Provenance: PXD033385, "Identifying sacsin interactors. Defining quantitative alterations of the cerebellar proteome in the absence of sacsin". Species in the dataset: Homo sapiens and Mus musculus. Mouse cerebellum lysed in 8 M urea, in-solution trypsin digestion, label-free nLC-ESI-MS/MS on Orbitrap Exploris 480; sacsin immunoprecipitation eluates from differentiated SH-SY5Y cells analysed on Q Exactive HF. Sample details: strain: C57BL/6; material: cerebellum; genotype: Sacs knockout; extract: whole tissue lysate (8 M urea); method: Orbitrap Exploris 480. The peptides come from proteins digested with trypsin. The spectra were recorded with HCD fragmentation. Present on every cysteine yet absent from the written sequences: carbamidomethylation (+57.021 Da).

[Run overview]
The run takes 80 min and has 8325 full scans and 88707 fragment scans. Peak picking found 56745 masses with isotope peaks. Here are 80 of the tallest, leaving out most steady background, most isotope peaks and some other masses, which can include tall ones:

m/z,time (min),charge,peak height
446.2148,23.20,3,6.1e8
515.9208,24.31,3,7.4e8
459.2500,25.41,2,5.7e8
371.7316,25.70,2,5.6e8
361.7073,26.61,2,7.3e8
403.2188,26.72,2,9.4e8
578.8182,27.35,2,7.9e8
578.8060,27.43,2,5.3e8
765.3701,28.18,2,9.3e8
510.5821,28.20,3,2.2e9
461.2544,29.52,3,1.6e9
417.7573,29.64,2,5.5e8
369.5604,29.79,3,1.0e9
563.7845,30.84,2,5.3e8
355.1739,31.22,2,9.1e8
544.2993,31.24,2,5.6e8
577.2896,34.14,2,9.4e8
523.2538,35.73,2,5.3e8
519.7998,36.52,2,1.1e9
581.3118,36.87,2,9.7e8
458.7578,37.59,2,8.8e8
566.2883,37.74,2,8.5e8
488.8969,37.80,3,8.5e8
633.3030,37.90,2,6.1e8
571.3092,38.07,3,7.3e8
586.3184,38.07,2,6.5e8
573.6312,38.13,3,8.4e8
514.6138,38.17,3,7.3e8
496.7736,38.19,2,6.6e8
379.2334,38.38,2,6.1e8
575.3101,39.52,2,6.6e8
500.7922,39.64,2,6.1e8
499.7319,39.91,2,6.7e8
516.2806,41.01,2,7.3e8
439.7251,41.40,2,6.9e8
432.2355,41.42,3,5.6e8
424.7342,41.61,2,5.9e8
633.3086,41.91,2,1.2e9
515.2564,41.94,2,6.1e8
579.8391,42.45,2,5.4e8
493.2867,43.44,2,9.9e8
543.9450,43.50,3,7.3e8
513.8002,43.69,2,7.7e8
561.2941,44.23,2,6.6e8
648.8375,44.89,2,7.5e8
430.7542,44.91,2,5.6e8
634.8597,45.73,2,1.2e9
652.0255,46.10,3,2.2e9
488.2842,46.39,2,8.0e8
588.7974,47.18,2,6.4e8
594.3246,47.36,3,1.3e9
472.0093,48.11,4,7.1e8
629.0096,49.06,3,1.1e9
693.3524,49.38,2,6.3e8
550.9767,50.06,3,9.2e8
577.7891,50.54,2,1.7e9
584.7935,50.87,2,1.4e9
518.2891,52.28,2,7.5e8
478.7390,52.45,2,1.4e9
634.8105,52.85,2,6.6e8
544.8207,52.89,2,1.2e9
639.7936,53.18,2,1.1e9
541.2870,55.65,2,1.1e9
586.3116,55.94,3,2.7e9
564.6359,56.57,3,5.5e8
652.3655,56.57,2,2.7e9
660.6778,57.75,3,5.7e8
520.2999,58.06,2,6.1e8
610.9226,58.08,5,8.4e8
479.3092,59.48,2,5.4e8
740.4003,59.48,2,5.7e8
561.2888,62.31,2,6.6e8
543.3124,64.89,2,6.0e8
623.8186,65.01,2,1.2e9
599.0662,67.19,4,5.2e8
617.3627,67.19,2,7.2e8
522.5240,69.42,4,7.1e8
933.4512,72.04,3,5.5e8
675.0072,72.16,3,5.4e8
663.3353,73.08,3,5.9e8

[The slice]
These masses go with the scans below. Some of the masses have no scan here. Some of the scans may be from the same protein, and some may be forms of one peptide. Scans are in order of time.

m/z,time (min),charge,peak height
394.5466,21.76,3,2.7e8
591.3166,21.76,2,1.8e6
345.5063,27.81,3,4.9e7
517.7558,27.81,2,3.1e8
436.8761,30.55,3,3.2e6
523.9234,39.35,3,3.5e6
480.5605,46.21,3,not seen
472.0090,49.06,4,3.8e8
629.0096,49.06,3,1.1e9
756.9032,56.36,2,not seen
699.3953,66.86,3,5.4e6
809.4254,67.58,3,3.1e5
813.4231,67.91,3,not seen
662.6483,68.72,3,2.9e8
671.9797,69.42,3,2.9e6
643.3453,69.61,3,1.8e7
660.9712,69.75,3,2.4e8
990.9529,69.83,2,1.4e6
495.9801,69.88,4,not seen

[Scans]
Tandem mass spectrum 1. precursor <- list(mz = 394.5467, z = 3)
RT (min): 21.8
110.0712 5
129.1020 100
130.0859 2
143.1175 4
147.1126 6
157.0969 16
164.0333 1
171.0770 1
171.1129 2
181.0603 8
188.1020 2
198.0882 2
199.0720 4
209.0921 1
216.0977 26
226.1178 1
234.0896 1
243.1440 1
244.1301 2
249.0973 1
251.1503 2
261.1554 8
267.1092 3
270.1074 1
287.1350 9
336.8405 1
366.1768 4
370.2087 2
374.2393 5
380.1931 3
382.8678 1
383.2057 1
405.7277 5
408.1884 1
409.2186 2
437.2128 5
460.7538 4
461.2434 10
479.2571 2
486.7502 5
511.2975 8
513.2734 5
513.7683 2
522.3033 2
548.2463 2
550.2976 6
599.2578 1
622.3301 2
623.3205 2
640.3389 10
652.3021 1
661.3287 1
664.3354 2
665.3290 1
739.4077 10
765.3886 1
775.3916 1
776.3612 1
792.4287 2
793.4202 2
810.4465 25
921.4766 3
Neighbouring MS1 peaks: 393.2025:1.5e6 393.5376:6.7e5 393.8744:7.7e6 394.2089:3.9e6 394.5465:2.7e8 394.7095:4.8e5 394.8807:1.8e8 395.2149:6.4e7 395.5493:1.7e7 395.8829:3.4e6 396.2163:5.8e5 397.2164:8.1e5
Fragment ions: immonium H (110.0712); a2+ (129.1020); y1-NH3+ (130.0859); int(AV-CO) (143.1175); y1+ (147.1126); b2+ (157.0969); int(AV) (171.1129); int(SQ-CO) (188.1020); int(SQ-H2O) (198.0882); int(SQ) (216.0977); b3-H2O+ (226.1178); y2-H2O+ (243.1440); b3+ (244.1301); int(EH-H2O) (249.0973); int(HI) (251.1503); y2+ (261.1554); int(EH) (267.1092); int(SQA) (287.1350); int(VEH) (366.1768); y6++ (370.2087); y3+ (374.2393); int(EHI) (380.1931); y7++ (405.7277); int(AVEH) (437.2128); y8-H2O++ (460.7538); b9++ (461.2434); int(VEHI) (479.2571); y4+ (511.2975); y9++ (513.2734); y5-H2O+ (622.3301); y5+ (640.3389); y6+ (739.4077); y7-H2O+ (792.4287); y7-NH3+ (793.4202); y7+ (810.4465); b9+ (921.4766)
Proposed peptide: GVSQAVEHINK, probability 99%
Protein: Alpha-enolase (Eno1, P17182)

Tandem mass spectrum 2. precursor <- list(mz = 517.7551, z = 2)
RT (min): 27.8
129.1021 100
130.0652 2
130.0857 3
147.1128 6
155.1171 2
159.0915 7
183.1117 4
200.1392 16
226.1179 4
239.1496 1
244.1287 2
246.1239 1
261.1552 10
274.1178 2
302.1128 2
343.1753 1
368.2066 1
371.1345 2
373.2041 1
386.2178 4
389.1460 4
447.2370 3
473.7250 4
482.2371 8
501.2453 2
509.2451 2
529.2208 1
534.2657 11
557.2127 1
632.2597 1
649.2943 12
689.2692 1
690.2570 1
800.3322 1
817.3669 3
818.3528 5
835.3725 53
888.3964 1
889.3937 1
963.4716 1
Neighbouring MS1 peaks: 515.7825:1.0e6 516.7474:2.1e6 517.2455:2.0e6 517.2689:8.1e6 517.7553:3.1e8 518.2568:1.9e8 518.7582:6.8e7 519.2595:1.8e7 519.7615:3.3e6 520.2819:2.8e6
Fragment ions: y1-H2O+ (129.1021); y1-NH3+ (130.0857); y1+ (147.1128); immonium W (159.0915); b2-NH3+ (183.1117); b2+ (200.1392); y2-NH3+ (244.1287); int(SW-CO) (246.1239); y2+ (261.1552); int(SW) (274.1178); int(WD) (302.1128); b3-H2O+ (368.2066); int(WDS-H2O) (371.1345); b3+ (386.2178); int(WDS) (389.1460); y3+ (447.2370); y7-NH3++ (473.7250); y7++ (482.2371); b4+ (501.2453); parent-NH3++ (509.2451); y4+ (534.2657); y5+ (649.2943); y6-H2O+ (817.3669); y6-NH3+ (818.3528); y6+ (835.3725); b7+ (888.3964); b7+ M+1 (889.3937); y7+ (963.4716)
Proposed peptide: AKWDSWNK, probability 99%
Protein: Acyl-CoA-binding protein (Dbi, P31786)

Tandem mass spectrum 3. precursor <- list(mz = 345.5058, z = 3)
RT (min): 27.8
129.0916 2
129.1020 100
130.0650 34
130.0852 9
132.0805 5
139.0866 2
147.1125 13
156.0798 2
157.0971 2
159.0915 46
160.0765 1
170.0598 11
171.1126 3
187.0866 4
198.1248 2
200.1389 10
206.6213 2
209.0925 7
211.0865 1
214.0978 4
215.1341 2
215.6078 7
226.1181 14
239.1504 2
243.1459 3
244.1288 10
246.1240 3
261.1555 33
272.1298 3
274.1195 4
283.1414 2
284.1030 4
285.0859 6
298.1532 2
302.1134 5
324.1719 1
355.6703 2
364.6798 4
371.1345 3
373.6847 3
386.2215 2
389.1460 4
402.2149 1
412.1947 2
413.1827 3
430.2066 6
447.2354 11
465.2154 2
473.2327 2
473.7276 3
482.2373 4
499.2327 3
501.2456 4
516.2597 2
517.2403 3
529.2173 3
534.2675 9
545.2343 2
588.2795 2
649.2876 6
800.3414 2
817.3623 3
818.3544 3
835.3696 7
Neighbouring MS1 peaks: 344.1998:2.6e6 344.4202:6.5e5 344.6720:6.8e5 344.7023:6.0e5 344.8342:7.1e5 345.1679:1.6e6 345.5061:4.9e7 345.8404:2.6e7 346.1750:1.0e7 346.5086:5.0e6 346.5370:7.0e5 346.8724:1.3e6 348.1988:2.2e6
Same neutral mass as scan 2, at another charge and at about the same time. Shared peaks include scan 2's b4+, y1+, y2+, y3+, y4+, y5+, y6+ and y7++.
Fragment ions: y1-H2O+ (129.1020); y1-NH3+ (130.0852); y1+ (147.1125); immonium W (159.0915); b2+ (200.1389); y3-NH3++ (215.6078); y2-H2O+ (243.1459); y2-NH3+ (244.1288); int(SW-CO) (246.1240); y2+ (261.1555); int(SW) (274.1195); int(WD) (302.1134); int(WDS-H2O) (371.1345); b3+ (386.2215); int(WDS) (389.1460); y3-NH3+ (430.2066); y3+ (447.2354); y7-H2O++ (473.2327); y7-NH3++ (473.7276); y7++ (482.2373); b4+ (501.2456); y4-H2O+ (516.2597); y4-NH3+ (517.2403); y4+ (534.2675); b5+ (588.2795); y5+ (649.2876); y6-H2O+ (817.3623); y6-NH3+ (818.3544); y6+ (835.3696)
Proposed peptide: AKWDSWNK, probability 99%
Protein: Acyl-CoA-binding protein (Dbi, P31786)

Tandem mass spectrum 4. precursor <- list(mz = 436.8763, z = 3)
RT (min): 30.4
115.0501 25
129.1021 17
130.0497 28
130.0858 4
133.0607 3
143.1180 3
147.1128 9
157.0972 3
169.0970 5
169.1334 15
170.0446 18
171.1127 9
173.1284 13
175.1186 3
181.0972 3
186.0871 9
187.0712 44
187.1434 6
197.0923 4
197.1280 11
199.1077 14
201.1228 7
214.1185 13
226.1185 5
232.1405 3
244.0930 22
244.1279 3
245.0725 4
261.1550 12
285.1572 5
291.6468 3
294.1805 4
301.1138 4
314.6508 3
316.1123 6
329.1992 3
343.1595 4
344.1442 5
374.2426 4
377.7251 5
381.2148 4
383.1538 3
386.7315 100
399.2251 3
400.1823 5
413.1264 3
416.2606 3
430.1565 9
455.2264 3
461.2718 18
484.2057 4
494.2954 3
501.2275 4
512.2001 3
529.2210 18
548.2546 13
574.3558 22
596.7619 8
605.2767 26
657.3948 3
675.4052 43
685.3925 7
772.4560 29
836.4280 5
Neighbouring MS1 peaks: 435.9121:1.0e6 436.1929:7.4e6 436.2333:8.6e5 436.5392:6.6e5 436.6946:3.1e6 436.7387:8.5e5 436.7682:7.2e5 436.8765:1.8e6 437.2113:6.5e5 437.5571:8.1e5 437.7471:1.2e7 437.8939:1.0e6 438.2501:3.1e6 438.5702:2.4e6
Fragment ions: y1+ (175.1186); b2-NH3+ (197.0923); b2+ (214.1185); y2+ (232.1405); b3+ (285.1572); b4-NH3+ (383.1538); b4+ (400.1823); y4+ (416.2606); y9++ (455.2264); a5+ (501.2275); b5-NH3+ (512.2001); b5+ (529.2210); y11++ (548.2546); y12-NH3++ (596.7619); y12++ (605.2767)
Proposed peptide: VNADEVGGEALGR plus a sodium ion in place of a proton (+21.982 Da), site not determined, probability 90%
Protein: a variant or close relative of Hemoglobin subunit beta-1 (Hbb-b1, P02088)

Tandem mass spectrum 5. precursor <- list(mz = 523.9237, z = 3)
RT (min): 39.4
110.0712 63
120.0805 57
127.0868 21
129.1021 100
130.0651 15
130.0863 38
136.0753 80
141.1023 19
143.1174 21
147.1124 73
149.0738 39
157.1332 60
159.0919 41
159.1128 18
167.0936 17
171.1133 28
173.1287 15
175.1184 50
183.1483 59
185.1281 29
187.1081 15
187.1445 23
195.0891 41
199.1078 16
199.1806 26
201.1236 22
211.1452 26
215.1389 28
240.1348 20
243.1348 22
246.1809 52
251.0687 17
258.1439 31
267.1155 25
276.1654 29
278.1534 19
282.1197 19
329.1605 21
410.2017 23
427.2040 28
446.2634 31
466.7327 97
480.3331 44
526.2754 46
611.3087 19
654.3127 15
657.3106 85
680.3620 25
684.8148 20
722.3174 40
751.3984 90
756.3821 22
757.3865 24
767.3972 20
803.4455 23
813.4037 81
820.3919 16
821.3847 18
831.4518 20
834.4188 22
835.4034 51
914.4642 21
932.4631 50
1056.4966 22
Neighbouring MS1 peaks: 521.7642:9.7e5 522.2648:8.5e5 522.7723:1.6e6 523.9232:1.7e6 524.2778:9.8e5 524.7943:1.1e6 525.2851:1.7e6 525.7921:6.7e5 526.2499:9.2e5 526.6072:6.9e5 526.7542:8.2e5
Fragment ions: immonium H (110.0712); a2+ (157.1332); immonium W (159.0919); y1+ (175.1184); b2+ (185.1281); y5++ (329.1605); y3+ (427.2040); y4+ (526.2754); y5+ (657.3106); y12-NH3++ (684.8148); y6+ (756.3821); y7+ (813.4037); y9+ (1056.4966)
Proposed peptide: LAQSNGWGVMVS[Formyl]HR, probability 90%
Protein: Alpha-enolase (Eno1, P17182) (or a close relative)

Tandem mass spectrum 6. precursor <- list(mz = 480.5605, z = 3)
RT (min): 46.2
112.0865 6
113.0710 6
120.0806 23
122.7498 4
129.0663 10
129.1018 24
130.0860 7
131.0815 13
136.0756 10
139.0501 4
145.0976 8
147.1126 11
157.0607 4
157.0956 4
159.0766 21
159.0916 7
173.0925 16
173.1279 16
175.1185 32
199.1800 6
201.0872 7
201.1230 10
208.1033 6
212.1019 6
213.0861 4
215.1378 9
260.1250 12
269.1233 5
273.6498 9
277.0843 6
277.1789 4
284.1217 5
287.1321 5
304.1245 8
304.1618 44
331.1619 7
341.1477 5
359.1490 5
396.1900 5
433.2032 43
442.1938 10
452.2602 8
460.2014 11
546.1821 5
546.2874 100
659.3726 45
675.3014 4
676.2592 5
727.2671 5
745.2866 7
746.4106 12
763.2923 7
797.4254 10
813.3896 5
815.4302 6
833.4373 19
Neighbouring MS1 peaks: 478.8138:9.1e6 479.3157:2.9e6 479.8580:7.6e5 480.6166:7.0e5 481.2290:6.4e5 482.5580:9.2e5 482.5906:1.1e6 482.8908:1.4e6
Fragment ions: immonium R-NH3 (112.0865); a2+ (131.0815); int(TA-CO) (145.0976); b2+ (159.0766); int(TA) (173.0925); int(SI-CO) (173.1279); y1+ (175.1185); int(AE) (201.0872); int(SI) (201.1230); y3-H2O++ (208.1033); b3+ (260.1250); y4++ (273.6498); int(EM[Oxidation]) (277.0843); y2-NH3+ (287.1321); y2+ (304.1618); b4+ (331.1619); y3+ (433.2032); b5-H2O+ (442.1938); b5+ (460.2014); y4+ (546.2874); y5+ (659.3726); b7-H2O+ (676.2592); y6+ (746.4106); b8-H2O+ (763.2923); y7-H2O+ (815.4302); y7+ (833.4373)
Proposed peptide: TGTAEM[Oxidation]SSILEER, probability 99%
Protein: ATP synthase F(1) complex subunit alpha, mitochondrial (Atp5f1a, Q03265)

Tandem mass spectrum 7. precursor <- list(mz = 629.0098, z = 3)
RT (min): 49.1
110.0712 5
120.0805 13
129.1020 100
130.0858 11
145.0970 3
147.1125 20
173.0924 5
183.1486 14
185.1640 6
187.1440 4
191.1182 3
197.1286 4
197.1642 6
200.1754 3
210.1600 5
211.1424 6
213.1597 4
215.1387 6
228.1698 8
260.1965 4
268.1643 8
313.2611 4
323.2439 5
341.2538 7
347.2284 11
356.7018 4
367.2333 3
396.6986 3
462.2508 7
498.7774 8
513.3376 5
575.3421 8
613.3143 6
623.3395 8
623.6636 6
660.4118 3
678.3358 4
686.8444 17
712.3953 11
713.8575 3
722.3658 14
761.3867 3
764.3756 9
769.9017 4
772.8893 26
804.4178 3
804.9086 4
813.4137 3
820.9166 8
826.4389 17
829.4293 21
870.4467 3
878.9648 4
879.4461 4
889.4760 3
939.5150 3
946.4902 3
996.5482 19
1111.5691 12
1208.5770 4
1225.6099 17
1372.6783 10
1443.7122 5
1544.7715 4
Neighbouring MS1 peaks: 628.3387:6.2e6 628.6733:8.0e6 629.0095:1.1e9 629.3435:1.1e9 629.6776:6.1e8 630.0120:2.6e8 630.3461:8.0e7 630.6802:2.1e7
Fragment ions: immonium H (110.0712); immonium F (120.0805); y1-H2O+ (129.1020); y1-NH3+ (130.0858); int(TA-CO) (145.0970); y1+ (147.1125); int(TA) (173.0924); int(VI-CO) (185.1640); int(IT-CO) (187.1440); int(IT-H2O) (197.1286); a2+ (200.1754); b2-H2O+ (210.1600); b2-NH3+ (211.1424); int(VI) (213.1597); int(IT) (215.1387); b2+ (228.1698); y2+ (260.1965); a3+ (313.2611); b3-H2O+ (323.2439); b3+ (341.2538); y3+ (347.2284); y6++ (356.7018); y4+ (462.2508); y9++ (498.7774); b5+ (513.3376); y5+ (575.3421); y11++ (613.3143); parent-NH3+++ (623.3395); b6+ (660.4118); y12-NH3++ (678.3358); y12++ (686.8444); y6+ (712.3953); y13-NH3++ (713.8575); y13++ (722.3658); b14-NH3++ (761.3867); y14-NH3++ (764.3756); b14++ (769.9017); y14++ (772.8893); b15-H2O++ (804.4178); b15-NH3++ (804.9086); b15++ (813.4137); y15-NH3++ (820.9166); y7+ (826.4389); y15++ (829.4293); y16-NH3++ (870.4467); y16++ (878.9648); b8+ (889.4760); y8+ (939.5150); b9+ (946.4902); y9+ (996.5482); y10+ (1111.5691); y11-NH3+ (1208.5770); y11+ (1225.6099); y12+ (1372.6783); y13+ (1443.7122); y14+ (1544.7715)
Proposed peptide: KVITAFNDGLNHLDSLK, probability 99%
Protein: Hemoglobin subunit beta-1 (Hbb-b1, P02088) (or a close relative)

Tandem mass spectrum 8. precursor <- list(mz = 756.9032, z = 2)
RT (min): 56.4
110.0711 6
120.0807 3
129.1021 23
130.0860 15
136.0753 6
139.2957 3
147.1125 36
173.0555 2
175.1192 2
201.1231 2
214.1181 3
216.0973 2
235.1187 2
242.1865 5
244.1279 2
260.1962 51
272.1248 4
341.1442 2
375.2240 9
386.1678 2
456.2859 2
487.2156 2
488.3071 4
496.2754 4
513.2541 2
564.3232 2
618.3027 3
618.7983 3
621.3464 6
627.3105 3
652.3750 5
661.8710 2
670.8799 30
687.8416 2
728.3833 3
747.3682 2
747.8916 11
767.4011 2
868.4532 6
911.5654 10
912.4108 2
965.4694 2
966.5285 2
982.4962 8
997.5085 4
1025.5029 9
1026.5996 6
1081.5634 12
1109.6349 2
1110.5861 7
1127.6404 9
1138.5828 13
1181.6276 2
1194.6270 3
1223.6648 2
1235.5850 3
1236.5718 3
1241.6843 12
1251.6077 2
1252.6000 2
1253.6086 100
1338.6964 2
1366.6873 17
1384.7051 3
Fragment ions: y1-H2O+ (129.1021); y1-NH3+ (130.0860); y1+ (147.1125); b2+ (173.0555); int(VN) (214.1181); int(NT) (216.0973); y2-H2O+ (242.1865); a3+ (244.1279); y2+ (260.1962); b3+ (272.1248); y3+ (375.2240); b4+ (386.1678); y8++ (456.2859); b5+ (487.2156); y4+ (488.3071); int(PGLLD) (496.2754); b10++ (513.2541); y10++ (564.3232); b12-H2O++ (618.3027); b12-NH3++ (618.7983); y11++ (621.3464); b12++ (627.3105); y12-H2O++ (661.8710); y12++ (670.8799); parent-H2O++ (747.8916); y8+ (911.5654); b9+ (912.4108); a10+ (997.5085); b10+ (1025.5029); y9+ (1026.5996); y10-H2O+ (1109.6349); a11+ (1110.5861); y10+ (1127.6404); b11+ (1138.5828); y11-H2O+ (1223.6648); b12-NH3+ (1236.5718); y11+ (1241.6843); b12+ (1253.6086); a13+ (1338.6964); b13+ (1366.6873)
Proposed peptide: GDVNTDRPGLLDLK, probability 99%
Protein: Acyl-CoA-binding protein (Dbi, P31786)

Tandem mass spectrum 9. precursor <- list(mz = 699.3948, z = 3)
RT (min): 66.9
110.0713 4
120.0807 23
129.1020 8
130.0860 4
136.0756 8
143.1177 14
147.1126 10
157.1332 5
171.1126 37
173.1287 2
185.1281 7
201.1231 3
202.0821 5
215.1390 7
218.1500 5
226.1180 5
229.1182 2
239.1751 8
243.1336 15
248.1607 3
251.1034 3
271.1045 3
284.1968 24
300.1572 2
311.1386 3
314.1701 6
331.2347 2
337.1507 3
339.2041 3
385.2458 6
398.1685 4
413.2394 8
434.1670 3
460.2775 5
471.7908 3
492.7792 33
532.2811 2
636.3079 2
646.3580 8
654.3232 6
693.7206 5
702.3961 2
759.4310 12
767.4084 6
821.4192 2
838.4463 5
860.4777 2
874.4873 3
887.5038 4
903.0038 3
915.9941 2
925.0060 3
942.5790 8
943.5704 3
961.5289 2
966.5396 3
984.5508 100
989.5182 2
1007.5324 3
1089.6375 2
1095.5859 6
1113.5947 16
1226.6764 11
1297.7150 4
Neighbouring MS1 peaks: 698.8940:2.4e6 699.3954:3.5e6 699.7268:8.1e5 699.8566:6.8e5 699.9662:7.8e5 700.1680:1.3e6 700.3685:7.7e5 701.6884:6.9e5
Fragment ions: immonium F (120.0807); y1-H2O+ (129.1020); y1-NH3+ (130.0860); y1+ (147.1126); y2+ (248.1607); y8++ (471.7908); b4+ (532.2811); parent-NH3+++ (693.7206); b6+ (702.3961); b15++ (874.4873); b16-H2O++ (915.9941); b16++ (925.0060); y8+ (942.5790); y17-H2O++ (961.5289); b17-H2O++ (966.5396); b9-H2O+ (989.5182); b9+ (1007.5324); y9+ (1089.6375)
Proposed peptide: RIFDAVGFTFPNRLLTTK, probability 90%
Protein: Neurochondrin (Ncdn, Q9Z0E0)
Likely co-fragmented peptide: VALEPQLWELAK (2+, m/z 698.89): b2+ (171.1126); y2+ (218.1500); b3+ (284.1968); y3+ (331.2347); b4+ (413.2394); y4+ (460.2775); y5+ (646.3580); y7+ (887.5038); y8+ (984.5508); y9+ (1113.5947); y10+ (1226.6764); y11+ (1297.7150)

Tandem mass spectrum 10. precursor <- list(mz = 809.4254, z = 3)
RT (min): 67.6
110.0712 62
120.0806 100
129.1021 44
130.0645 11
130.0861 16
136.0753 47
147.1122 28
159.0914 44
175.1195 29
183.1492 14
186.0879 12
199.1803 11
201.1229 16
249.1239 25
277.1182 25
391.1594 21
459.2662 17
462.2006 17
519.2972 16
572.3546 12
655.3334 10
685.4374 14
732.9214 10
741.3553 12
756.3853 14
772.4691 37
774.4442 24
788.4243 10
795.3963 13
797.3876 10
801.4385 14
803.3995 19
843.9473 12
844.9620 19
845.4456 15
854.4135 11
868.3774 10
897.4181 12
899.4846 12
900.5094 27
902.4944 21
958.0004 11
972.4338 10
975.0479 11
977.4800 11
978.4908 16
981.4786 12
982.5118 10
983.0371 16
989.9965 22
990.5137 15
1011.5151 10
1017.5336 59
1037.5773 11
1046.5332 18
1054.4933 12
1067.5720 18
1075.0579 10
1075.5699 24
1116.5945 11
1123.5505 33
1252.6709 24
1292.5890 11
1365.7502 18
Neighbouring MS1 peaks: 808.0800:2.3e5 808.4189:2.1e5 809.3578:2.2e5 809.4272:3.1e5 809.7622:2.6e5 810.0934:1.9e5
Fragment ions: none made
Proposed peptide: unassigned

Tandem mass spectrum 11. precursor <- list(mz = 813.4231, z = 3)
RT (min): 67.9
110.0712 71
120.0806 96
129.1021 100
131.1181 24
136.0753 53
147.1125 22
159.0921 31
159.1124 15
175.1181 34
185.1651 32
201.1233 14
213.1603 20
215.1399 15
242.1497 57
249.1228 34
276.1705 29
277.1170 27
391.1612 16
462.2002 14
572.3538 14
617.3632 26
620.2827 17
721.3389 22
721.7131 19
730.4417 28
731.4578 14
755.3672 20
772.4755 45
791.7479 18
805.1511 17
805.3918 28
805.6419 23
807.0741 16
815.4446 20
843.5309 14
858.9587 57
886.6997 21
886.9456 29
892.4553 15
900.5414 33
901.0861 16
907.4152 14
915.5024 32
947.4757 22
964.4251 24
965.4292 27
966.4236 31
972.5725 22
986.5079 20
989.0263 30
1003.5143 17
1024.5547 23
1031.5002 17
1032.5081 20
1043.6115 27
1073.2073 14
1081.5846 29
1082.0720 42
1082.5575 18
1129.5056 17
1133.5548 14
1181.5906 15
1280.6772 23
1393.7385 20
Fragment ions: immonium H (110.0712); immonium F (120.0806); y1+ (175.1181); a2+ (249.1228); b2+ (277.1170); b3+ (391.1612); b4+ (462.2002); y5+ (572.3538); y7+ (772.4755); y14++ (815.4446); y15++ (858.9587); y8+ (900.5414); y16++ (915.5024); y17++ (989.0263); y18++ (1024.5547); y19++ (1081.5846); y11+ (1280.6772); y12+ (1393.7385)
Proposed peptide: FENAFLSHVIS[Formyl]QHQSLLGNIR, probability 85%
Protein: ATP synthase F(1) complex subunit alpha, mitochondrial (Atp5f1a, Q03265)

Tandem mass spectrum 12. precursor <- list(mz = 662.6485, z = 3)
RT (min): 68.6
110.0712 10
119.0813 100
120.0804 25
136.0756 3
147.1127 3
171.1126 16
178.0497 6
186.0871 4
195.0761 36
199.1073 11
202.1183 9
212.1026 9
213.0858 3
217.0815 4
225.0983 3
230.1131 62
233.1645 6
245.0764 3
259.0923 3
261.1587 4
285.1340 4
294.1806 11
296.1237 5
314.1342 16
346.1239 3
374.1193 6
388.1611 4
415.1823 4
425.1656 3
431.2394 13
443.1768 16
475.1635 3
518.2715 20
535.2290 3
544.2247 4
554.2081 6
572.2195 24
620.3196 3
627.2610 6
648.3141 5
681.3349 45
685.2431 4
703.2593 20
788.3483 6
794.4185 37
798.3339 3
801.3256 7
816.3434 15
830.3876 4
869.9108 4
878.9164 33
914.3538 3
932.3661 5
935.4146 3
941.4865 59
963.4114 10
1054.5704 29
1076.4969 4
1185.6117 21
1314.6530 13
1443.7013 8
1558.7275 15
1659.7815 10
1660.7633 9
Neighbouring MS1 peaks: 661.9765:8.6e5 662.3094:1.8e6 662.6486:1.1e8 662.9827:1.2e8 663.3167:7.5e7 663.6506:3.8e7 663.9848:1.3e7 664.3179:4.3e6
Fragment ions: immonium H (110.0712); immonium F (120.0804); immonium Y (136.0756); y1+ (147.1127); int(PT-CO) (171.1126); int(PT) (199.1073); a2+ (202.1183); b2-H2O+ (212.1026); b2-NH3+ (213.0858); int(TD) (217.0815); int(SH) (225.0983); b2+ (230.1131); int(LF-CO) (233.1645); int(DE) (245.0764); int(EE) (259.0923); int(LF) (261.1587); int(HF) (285.1340); y2+ (294.1806); int(PTD-H2O) (296.1237); int(PTD) (314.1342); int(TDE) (346.1239); int(DEE) (374.1193); int(YSH) (388.1611); y3+ (431.2394); int(PTDE) (443.1768); int(TDEE) (475.1635); y4+ (518.2715); int(YSHF) (535.2290); int(PTDEE) (572.2195); y5+ (681.3349); int(PTDEEM) (703.2593); y6+ (794.4185); b7+ (801.3256); y13++ (830.3876); y14-H2O++ (869.9108); y14++ (878.9164); b8-H2O+ (914.3538); b8+ (932.3661); y7+ (941.4865); y8+ (1054.5704); y9+ (1185.6117); y10+ (1314.6530); y11+ (1443.7013); y12+ (1558.7275); y13+ (1659.7815)
Proposed peptide: TQPTDEEMLFIYSHFK, probability 99%
Protein: Acyl-CoA-binding protein (Dbi, P31786)

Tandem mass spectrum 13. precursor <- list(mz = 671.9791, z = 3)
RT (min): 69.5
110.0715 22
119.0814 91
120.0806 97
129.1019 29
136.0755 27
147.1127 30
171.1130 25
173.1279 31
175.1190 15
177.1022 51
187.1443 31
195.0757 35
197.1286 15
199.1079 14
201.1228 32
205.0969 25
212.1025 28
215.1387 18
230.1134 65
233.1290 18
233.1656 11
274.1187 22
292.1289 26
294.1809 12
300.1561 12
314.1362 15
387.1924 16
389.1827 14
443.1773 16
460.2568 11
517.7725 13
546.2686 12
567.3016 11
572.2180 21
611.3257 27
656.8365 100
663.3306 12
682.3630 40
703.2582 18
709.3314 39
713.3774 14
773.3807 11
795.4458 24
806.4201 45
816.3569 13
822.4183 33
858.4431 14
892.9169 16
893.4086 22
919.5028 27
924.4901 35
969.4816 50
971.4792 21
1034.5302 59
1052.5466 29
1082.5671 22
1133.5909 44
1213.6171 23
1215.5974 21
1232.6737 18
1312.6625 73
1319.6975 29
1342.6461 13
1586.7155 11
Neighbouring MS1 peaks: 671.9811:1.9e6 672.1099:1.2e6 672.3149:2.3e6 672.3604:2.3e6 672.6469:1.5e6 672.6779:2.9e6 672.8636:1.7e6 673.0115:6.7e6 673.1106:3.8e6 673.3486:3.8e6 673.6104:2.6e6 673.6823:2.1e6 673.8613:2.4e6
Relative to scan 12, this peptide measures about 27.99 Da heavier. Shared peaks include that scan's b2+, y1+ and y2+. Moved by the same mass: that scan's y4+ to 546.2686, y5+ to 709.3314, y6+ to 822.4183, y7+ to 969.4816, y8+ to 1082.5671.
Fragment ions: immonium H (110.0715); immonium F (120.0806); y1-H2O+ (129.1019); immonium Y (136.0755); y1+ (147.1127); b2-H2O+ (212.1025); b2+ (230.1134); y2+ (294.1809); int(PTD) (314.1362); int(PTDE) (443.1773); y4+ (546.2686); int(PTDEE) (572.2180); int(PTDEEM) (703.2582); y5+ (709.3314); y6+ (822.4183); y14++ (892.9169); y7+ (969.4816); y8+ (1082.5671); y9+ (1213.6171); y10+ (1342.6461); y12+ (1586.7155)
Proposed peptide: TQPTDEEMLFIYS[Formyl]HFK, probability 90%
Protein: Acyl-CoA-binding protein (Dbi, P31786)

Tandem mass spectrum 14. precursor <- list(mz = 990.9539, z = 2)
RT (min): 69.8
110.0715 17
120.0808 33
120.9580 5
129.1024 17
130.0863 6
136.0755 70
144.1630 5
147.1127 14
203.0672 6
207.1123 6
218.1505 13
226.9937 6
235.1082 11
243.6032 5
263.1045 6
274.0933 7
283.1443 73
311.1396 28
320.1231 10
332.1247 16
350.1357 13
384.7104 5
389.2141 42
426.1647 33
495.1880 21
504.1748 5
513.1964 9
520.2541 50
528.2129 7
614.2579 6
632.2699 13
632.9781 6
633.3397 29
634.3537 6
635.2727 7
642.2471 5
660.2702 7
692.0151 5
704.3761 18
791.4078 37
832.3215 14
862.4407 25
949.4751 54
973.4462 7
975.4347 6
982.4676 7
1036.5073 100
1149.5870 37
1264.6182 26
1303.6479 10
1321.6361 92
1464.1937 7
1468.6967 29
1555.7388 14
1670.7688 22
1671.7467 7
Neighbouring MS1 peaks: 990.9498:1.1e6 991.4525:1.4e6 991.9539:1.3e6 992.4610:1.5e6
Fragment ions: immonium F (120.0808); y1-H2O+ (129.1024); y1-NH3+ (130.0863); immonium Y (136.0755); y1+ (147.1127); int(DS) (203.0672); int(SF-CO) (207.1123); y2+ (218.1505); int(SF) (235.1082); int(FD) (263.1045); a2+ (283.1443); b2+ (311.1396); int(FGD) (320.1231); int(FDS-H2O) (332.1247); int(FDS) (350.1357); y4+ (389.2141); b3+ (426.1647); b4-H2O+ (495.1880); b4+ (513.1964); y5+ (520.2541); a5+ (632.2699); y6+ (633.3397); b5+ (660.2702); y7+ (704.3761); y8+ (791.4078); b7+ (832.3215); y9+ (862.4407); y10+ (949.4751); y11+ (1036.5073); y12+ (1149.5870); y13+ (1264.6182); y14+ (1321.6361); y15+ (1468.6967); y16+ (1555.7388); y17+ (1670.7688)
Proposed peptide: YFDSFGDLSSASAIMGNAK, probability 99%
Protein: Hemoglobin subunit beta-1 (Hbb-b1, P02088) (or a close relative)

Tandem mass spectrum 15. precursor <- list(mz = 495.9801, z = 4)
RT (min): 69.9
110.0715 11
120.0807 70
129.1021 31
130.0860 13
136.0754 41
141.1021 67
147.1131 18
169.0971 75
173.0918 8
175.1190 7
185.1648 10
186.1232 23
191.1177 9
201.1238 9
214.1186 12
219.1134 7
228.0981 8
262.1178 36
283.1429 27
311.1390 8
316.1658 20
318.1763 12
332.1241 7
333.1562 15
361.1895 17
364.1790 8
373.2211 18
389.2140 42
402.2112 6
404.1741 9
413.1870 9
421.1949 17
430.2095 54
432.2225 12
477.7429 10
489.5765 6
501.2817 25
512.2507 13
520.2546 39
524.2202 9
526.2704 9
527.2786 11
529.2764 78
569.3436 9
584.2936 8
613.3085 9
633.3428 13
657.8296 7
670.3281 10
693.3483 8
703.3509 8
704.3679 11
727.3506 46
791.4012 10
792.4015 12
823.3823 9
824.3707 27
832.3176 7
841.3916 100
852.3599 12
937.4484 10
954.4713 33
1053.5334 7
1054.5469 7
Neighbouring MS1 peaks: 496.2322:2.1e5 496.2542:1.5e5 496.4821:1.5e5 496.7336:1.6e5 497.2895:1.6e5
The same neutral mass as scan 14, at another charge and at about the same time. The peaks in common include that scan's b2+, b7+, y1+, y4+, y5+, y6+, y7+ and y8+.
Fragment ions: immonium F (120.0807); y1-H2O+ (129.1021); y1-NH3+ (130.0860); immonium Y (136.0754); y1+ (147.1131); y2-NH3+ (201.1238); a2+ (283.1429); b2+ (311.1390); y4+ (389.2140); y5+ (520.2546); y6+ (633.3428); y7+ (704.3679); y8+ (791.4012); b7+ (832.3176)
Proposed peptide: YFDSFGDLSSASAIMGNAK, probability 90%
Protein: Hemoglobin subunit beta-1 (Hbb-b1, P02088) (or a close relative)

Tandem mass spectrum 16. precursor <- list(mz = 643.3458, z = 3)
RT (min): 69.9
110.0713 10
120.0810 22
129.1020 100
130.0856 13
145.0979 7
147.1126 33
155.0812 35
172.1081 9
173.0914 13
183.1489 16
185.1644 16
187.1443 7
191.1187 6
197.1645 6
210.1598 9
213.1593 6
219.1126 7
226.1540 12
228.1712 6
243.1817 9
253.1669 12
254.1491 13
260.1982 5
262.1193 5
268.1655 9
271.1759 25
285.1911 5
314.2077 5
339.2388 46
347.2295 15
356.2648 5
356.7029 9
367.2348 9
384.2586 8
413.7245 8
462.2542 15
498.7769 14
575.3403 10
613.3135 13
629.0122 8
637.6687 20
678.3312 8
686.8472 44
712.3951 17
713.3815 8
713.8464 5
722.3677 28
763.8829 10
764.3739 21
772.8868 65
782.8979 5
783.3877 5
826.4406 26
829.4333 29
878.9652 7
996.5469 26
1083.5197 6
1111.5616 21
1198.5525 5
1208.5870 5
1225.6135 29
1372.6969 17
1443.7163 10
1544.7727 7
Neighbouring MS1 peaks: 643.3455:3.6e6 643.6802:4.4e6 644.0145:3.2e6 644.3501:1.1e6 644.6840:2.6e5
Compared with scan 7, the neutral mass is about 43.01 Da heavier. The peaks in common include that scan's y12+, y12++, y13+, y13++, y14+, y14++, y15++ and y16++. Moved by the same mass: scan 7's b2+ to 271.1759, b3+ to 384.2586.
Fragment ions: immonium H (110.0713); immonium F (120.0810); y1-H2O+ (129.1020); y1-NH3+ (130.0856); int(TA-CO) (145.0979); y1+ (147.1126); int(TA-H2O) (155.0812); b1+ (172.1081); int(TA) (173.0914); int(VI-CO) (185.1644); int(AF-CO) (191.1187); int(VI) (213.1593); int(AF) (219.1126); a2+ (243.1817); b2-H2O+ (253.1669); b2-NH3+ (254.1491); y2+ (260.1982); int(FN) (262.1193); b2+ (271.1759); int(VIT) (314.2077); y3+ (347.2295); a3+ (356.2648); y6++ (356.7029); b3-NH3+ (367.2348); b3+ (384.2586); y7++ (413.7245); y4+ (462.2542); y9++ (498.7769); y5+ (575.3403); y11++ (613.3135); parent-NH3+++ (637.6687); y12-NH3++ (678.3312); y12++ (686.8472); y6+ (712.3951); y13-NH3++ (713.8464); y13++ (722.3677); y14-H2O++ (763.8829); y14-NH3++ (764.3739); y14++ (772.8868); b14-NH3++ (782.8979); y7+ (826.4406); y15++ (829.4333); y16++ (878.9652); y9+ (996.5469); y10+ (1111.5616); y11-NH3+ (1208.5870); y11+ (1225.6135); y12+ (1372.6969); y13+ (1443.7163); y14+ (1544.7727)
Proposed peptide: [Carbamyl]-KVITAFNDGLNHLDSLK, probability 90%
Protein: Hemoglobin subunit beta-1 (Hbb-b1, P02088) (or a close relative)

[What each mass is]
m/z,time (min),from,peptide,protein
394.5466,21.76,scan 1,GVSQAVEHINK,Eno1
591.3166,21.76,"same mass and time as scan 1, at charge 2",GVSQAVEHINK,Eno1
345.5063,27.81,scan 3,AKWDSWNK,Dbi
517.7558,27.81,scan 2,AKWDSWNK,Dbi
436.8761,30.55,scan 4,VNADEVGGEALGR + a sodium ion in place of a proton (+21.982 Da) (site open),a variant or close relative of Hbb-b1
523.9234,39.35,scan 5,LAQSNGWGVMVS[Formyl]HR,Eno1 (or a close relative)
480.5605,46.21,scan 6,TGTAEM[Oxidation]SSILEER,Atp5f1a
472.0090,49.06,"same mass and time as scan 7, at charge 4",KVITAFNDGLNHLDSLK,Hbb-b1 (or a close relative)
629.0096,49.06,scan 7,KVITAFNDGLNHLDSLK,Hbb-b1 (or a close relative)
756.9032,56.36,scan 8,GDVNTDRPGLLDLK,Dbi
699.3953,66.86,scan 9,RIFDAVGFTFPNRLLTTK,Ncdn
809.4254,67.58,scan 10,no label,-
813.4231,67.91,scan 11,FENAFLSHVIS[Formyl]QHQSLLGNIR,Atp5f1a
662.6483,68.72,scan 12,TQPTDEEMLFIYSHFK,Dbi
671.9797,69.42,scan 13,TQPTDEEMLFIYS[Formyl]HFK,Dbi
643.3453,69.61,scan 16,[Carbamyl]-KVITAFNDGLNHLDSLK,Hbb-b1 (or a close relative)
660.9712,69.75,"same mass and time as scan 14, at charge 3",YFDSFGDLSSASAIMGNAK,Hbb-b1 (or a close relative)
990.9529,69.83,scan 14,YFDSFGDLSSASAIMGNAK,Hbb-b1 (or a close relative)
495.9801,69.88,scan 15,YFDSFGDLSSASAIMGNAK,Hbb-b1 (or a close relative)

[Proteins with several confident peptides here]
- Scans 1 and 5: 2 peptides of Alpha-enolase (Eno1, P17182). These scans cover residues 61-71 and 359-372 of its 434 residues. 1 of the peptides could also come from a close relative.
- Scans 2, 3, 8, 12 and 13: 3 peptides of Acyl-CoA-binding protein (Dbi, P31786). These scans cover residues 18-33, 38-51 and 54-61 of its 87 residues.
- Scans 4, 7, 14, 15 and 16: 3 peptides of Hemoglobin subunit beta-1 (Hbb-b1, P02088) or of its close relatives.
- Scans 6 and 11: 2 peptides of ATP synthase F(1) complex subunit alpha, mitochondrial (Atp5f1a, Q03265). These scans cover residues 46-58 and 507-527 of its 553 residues.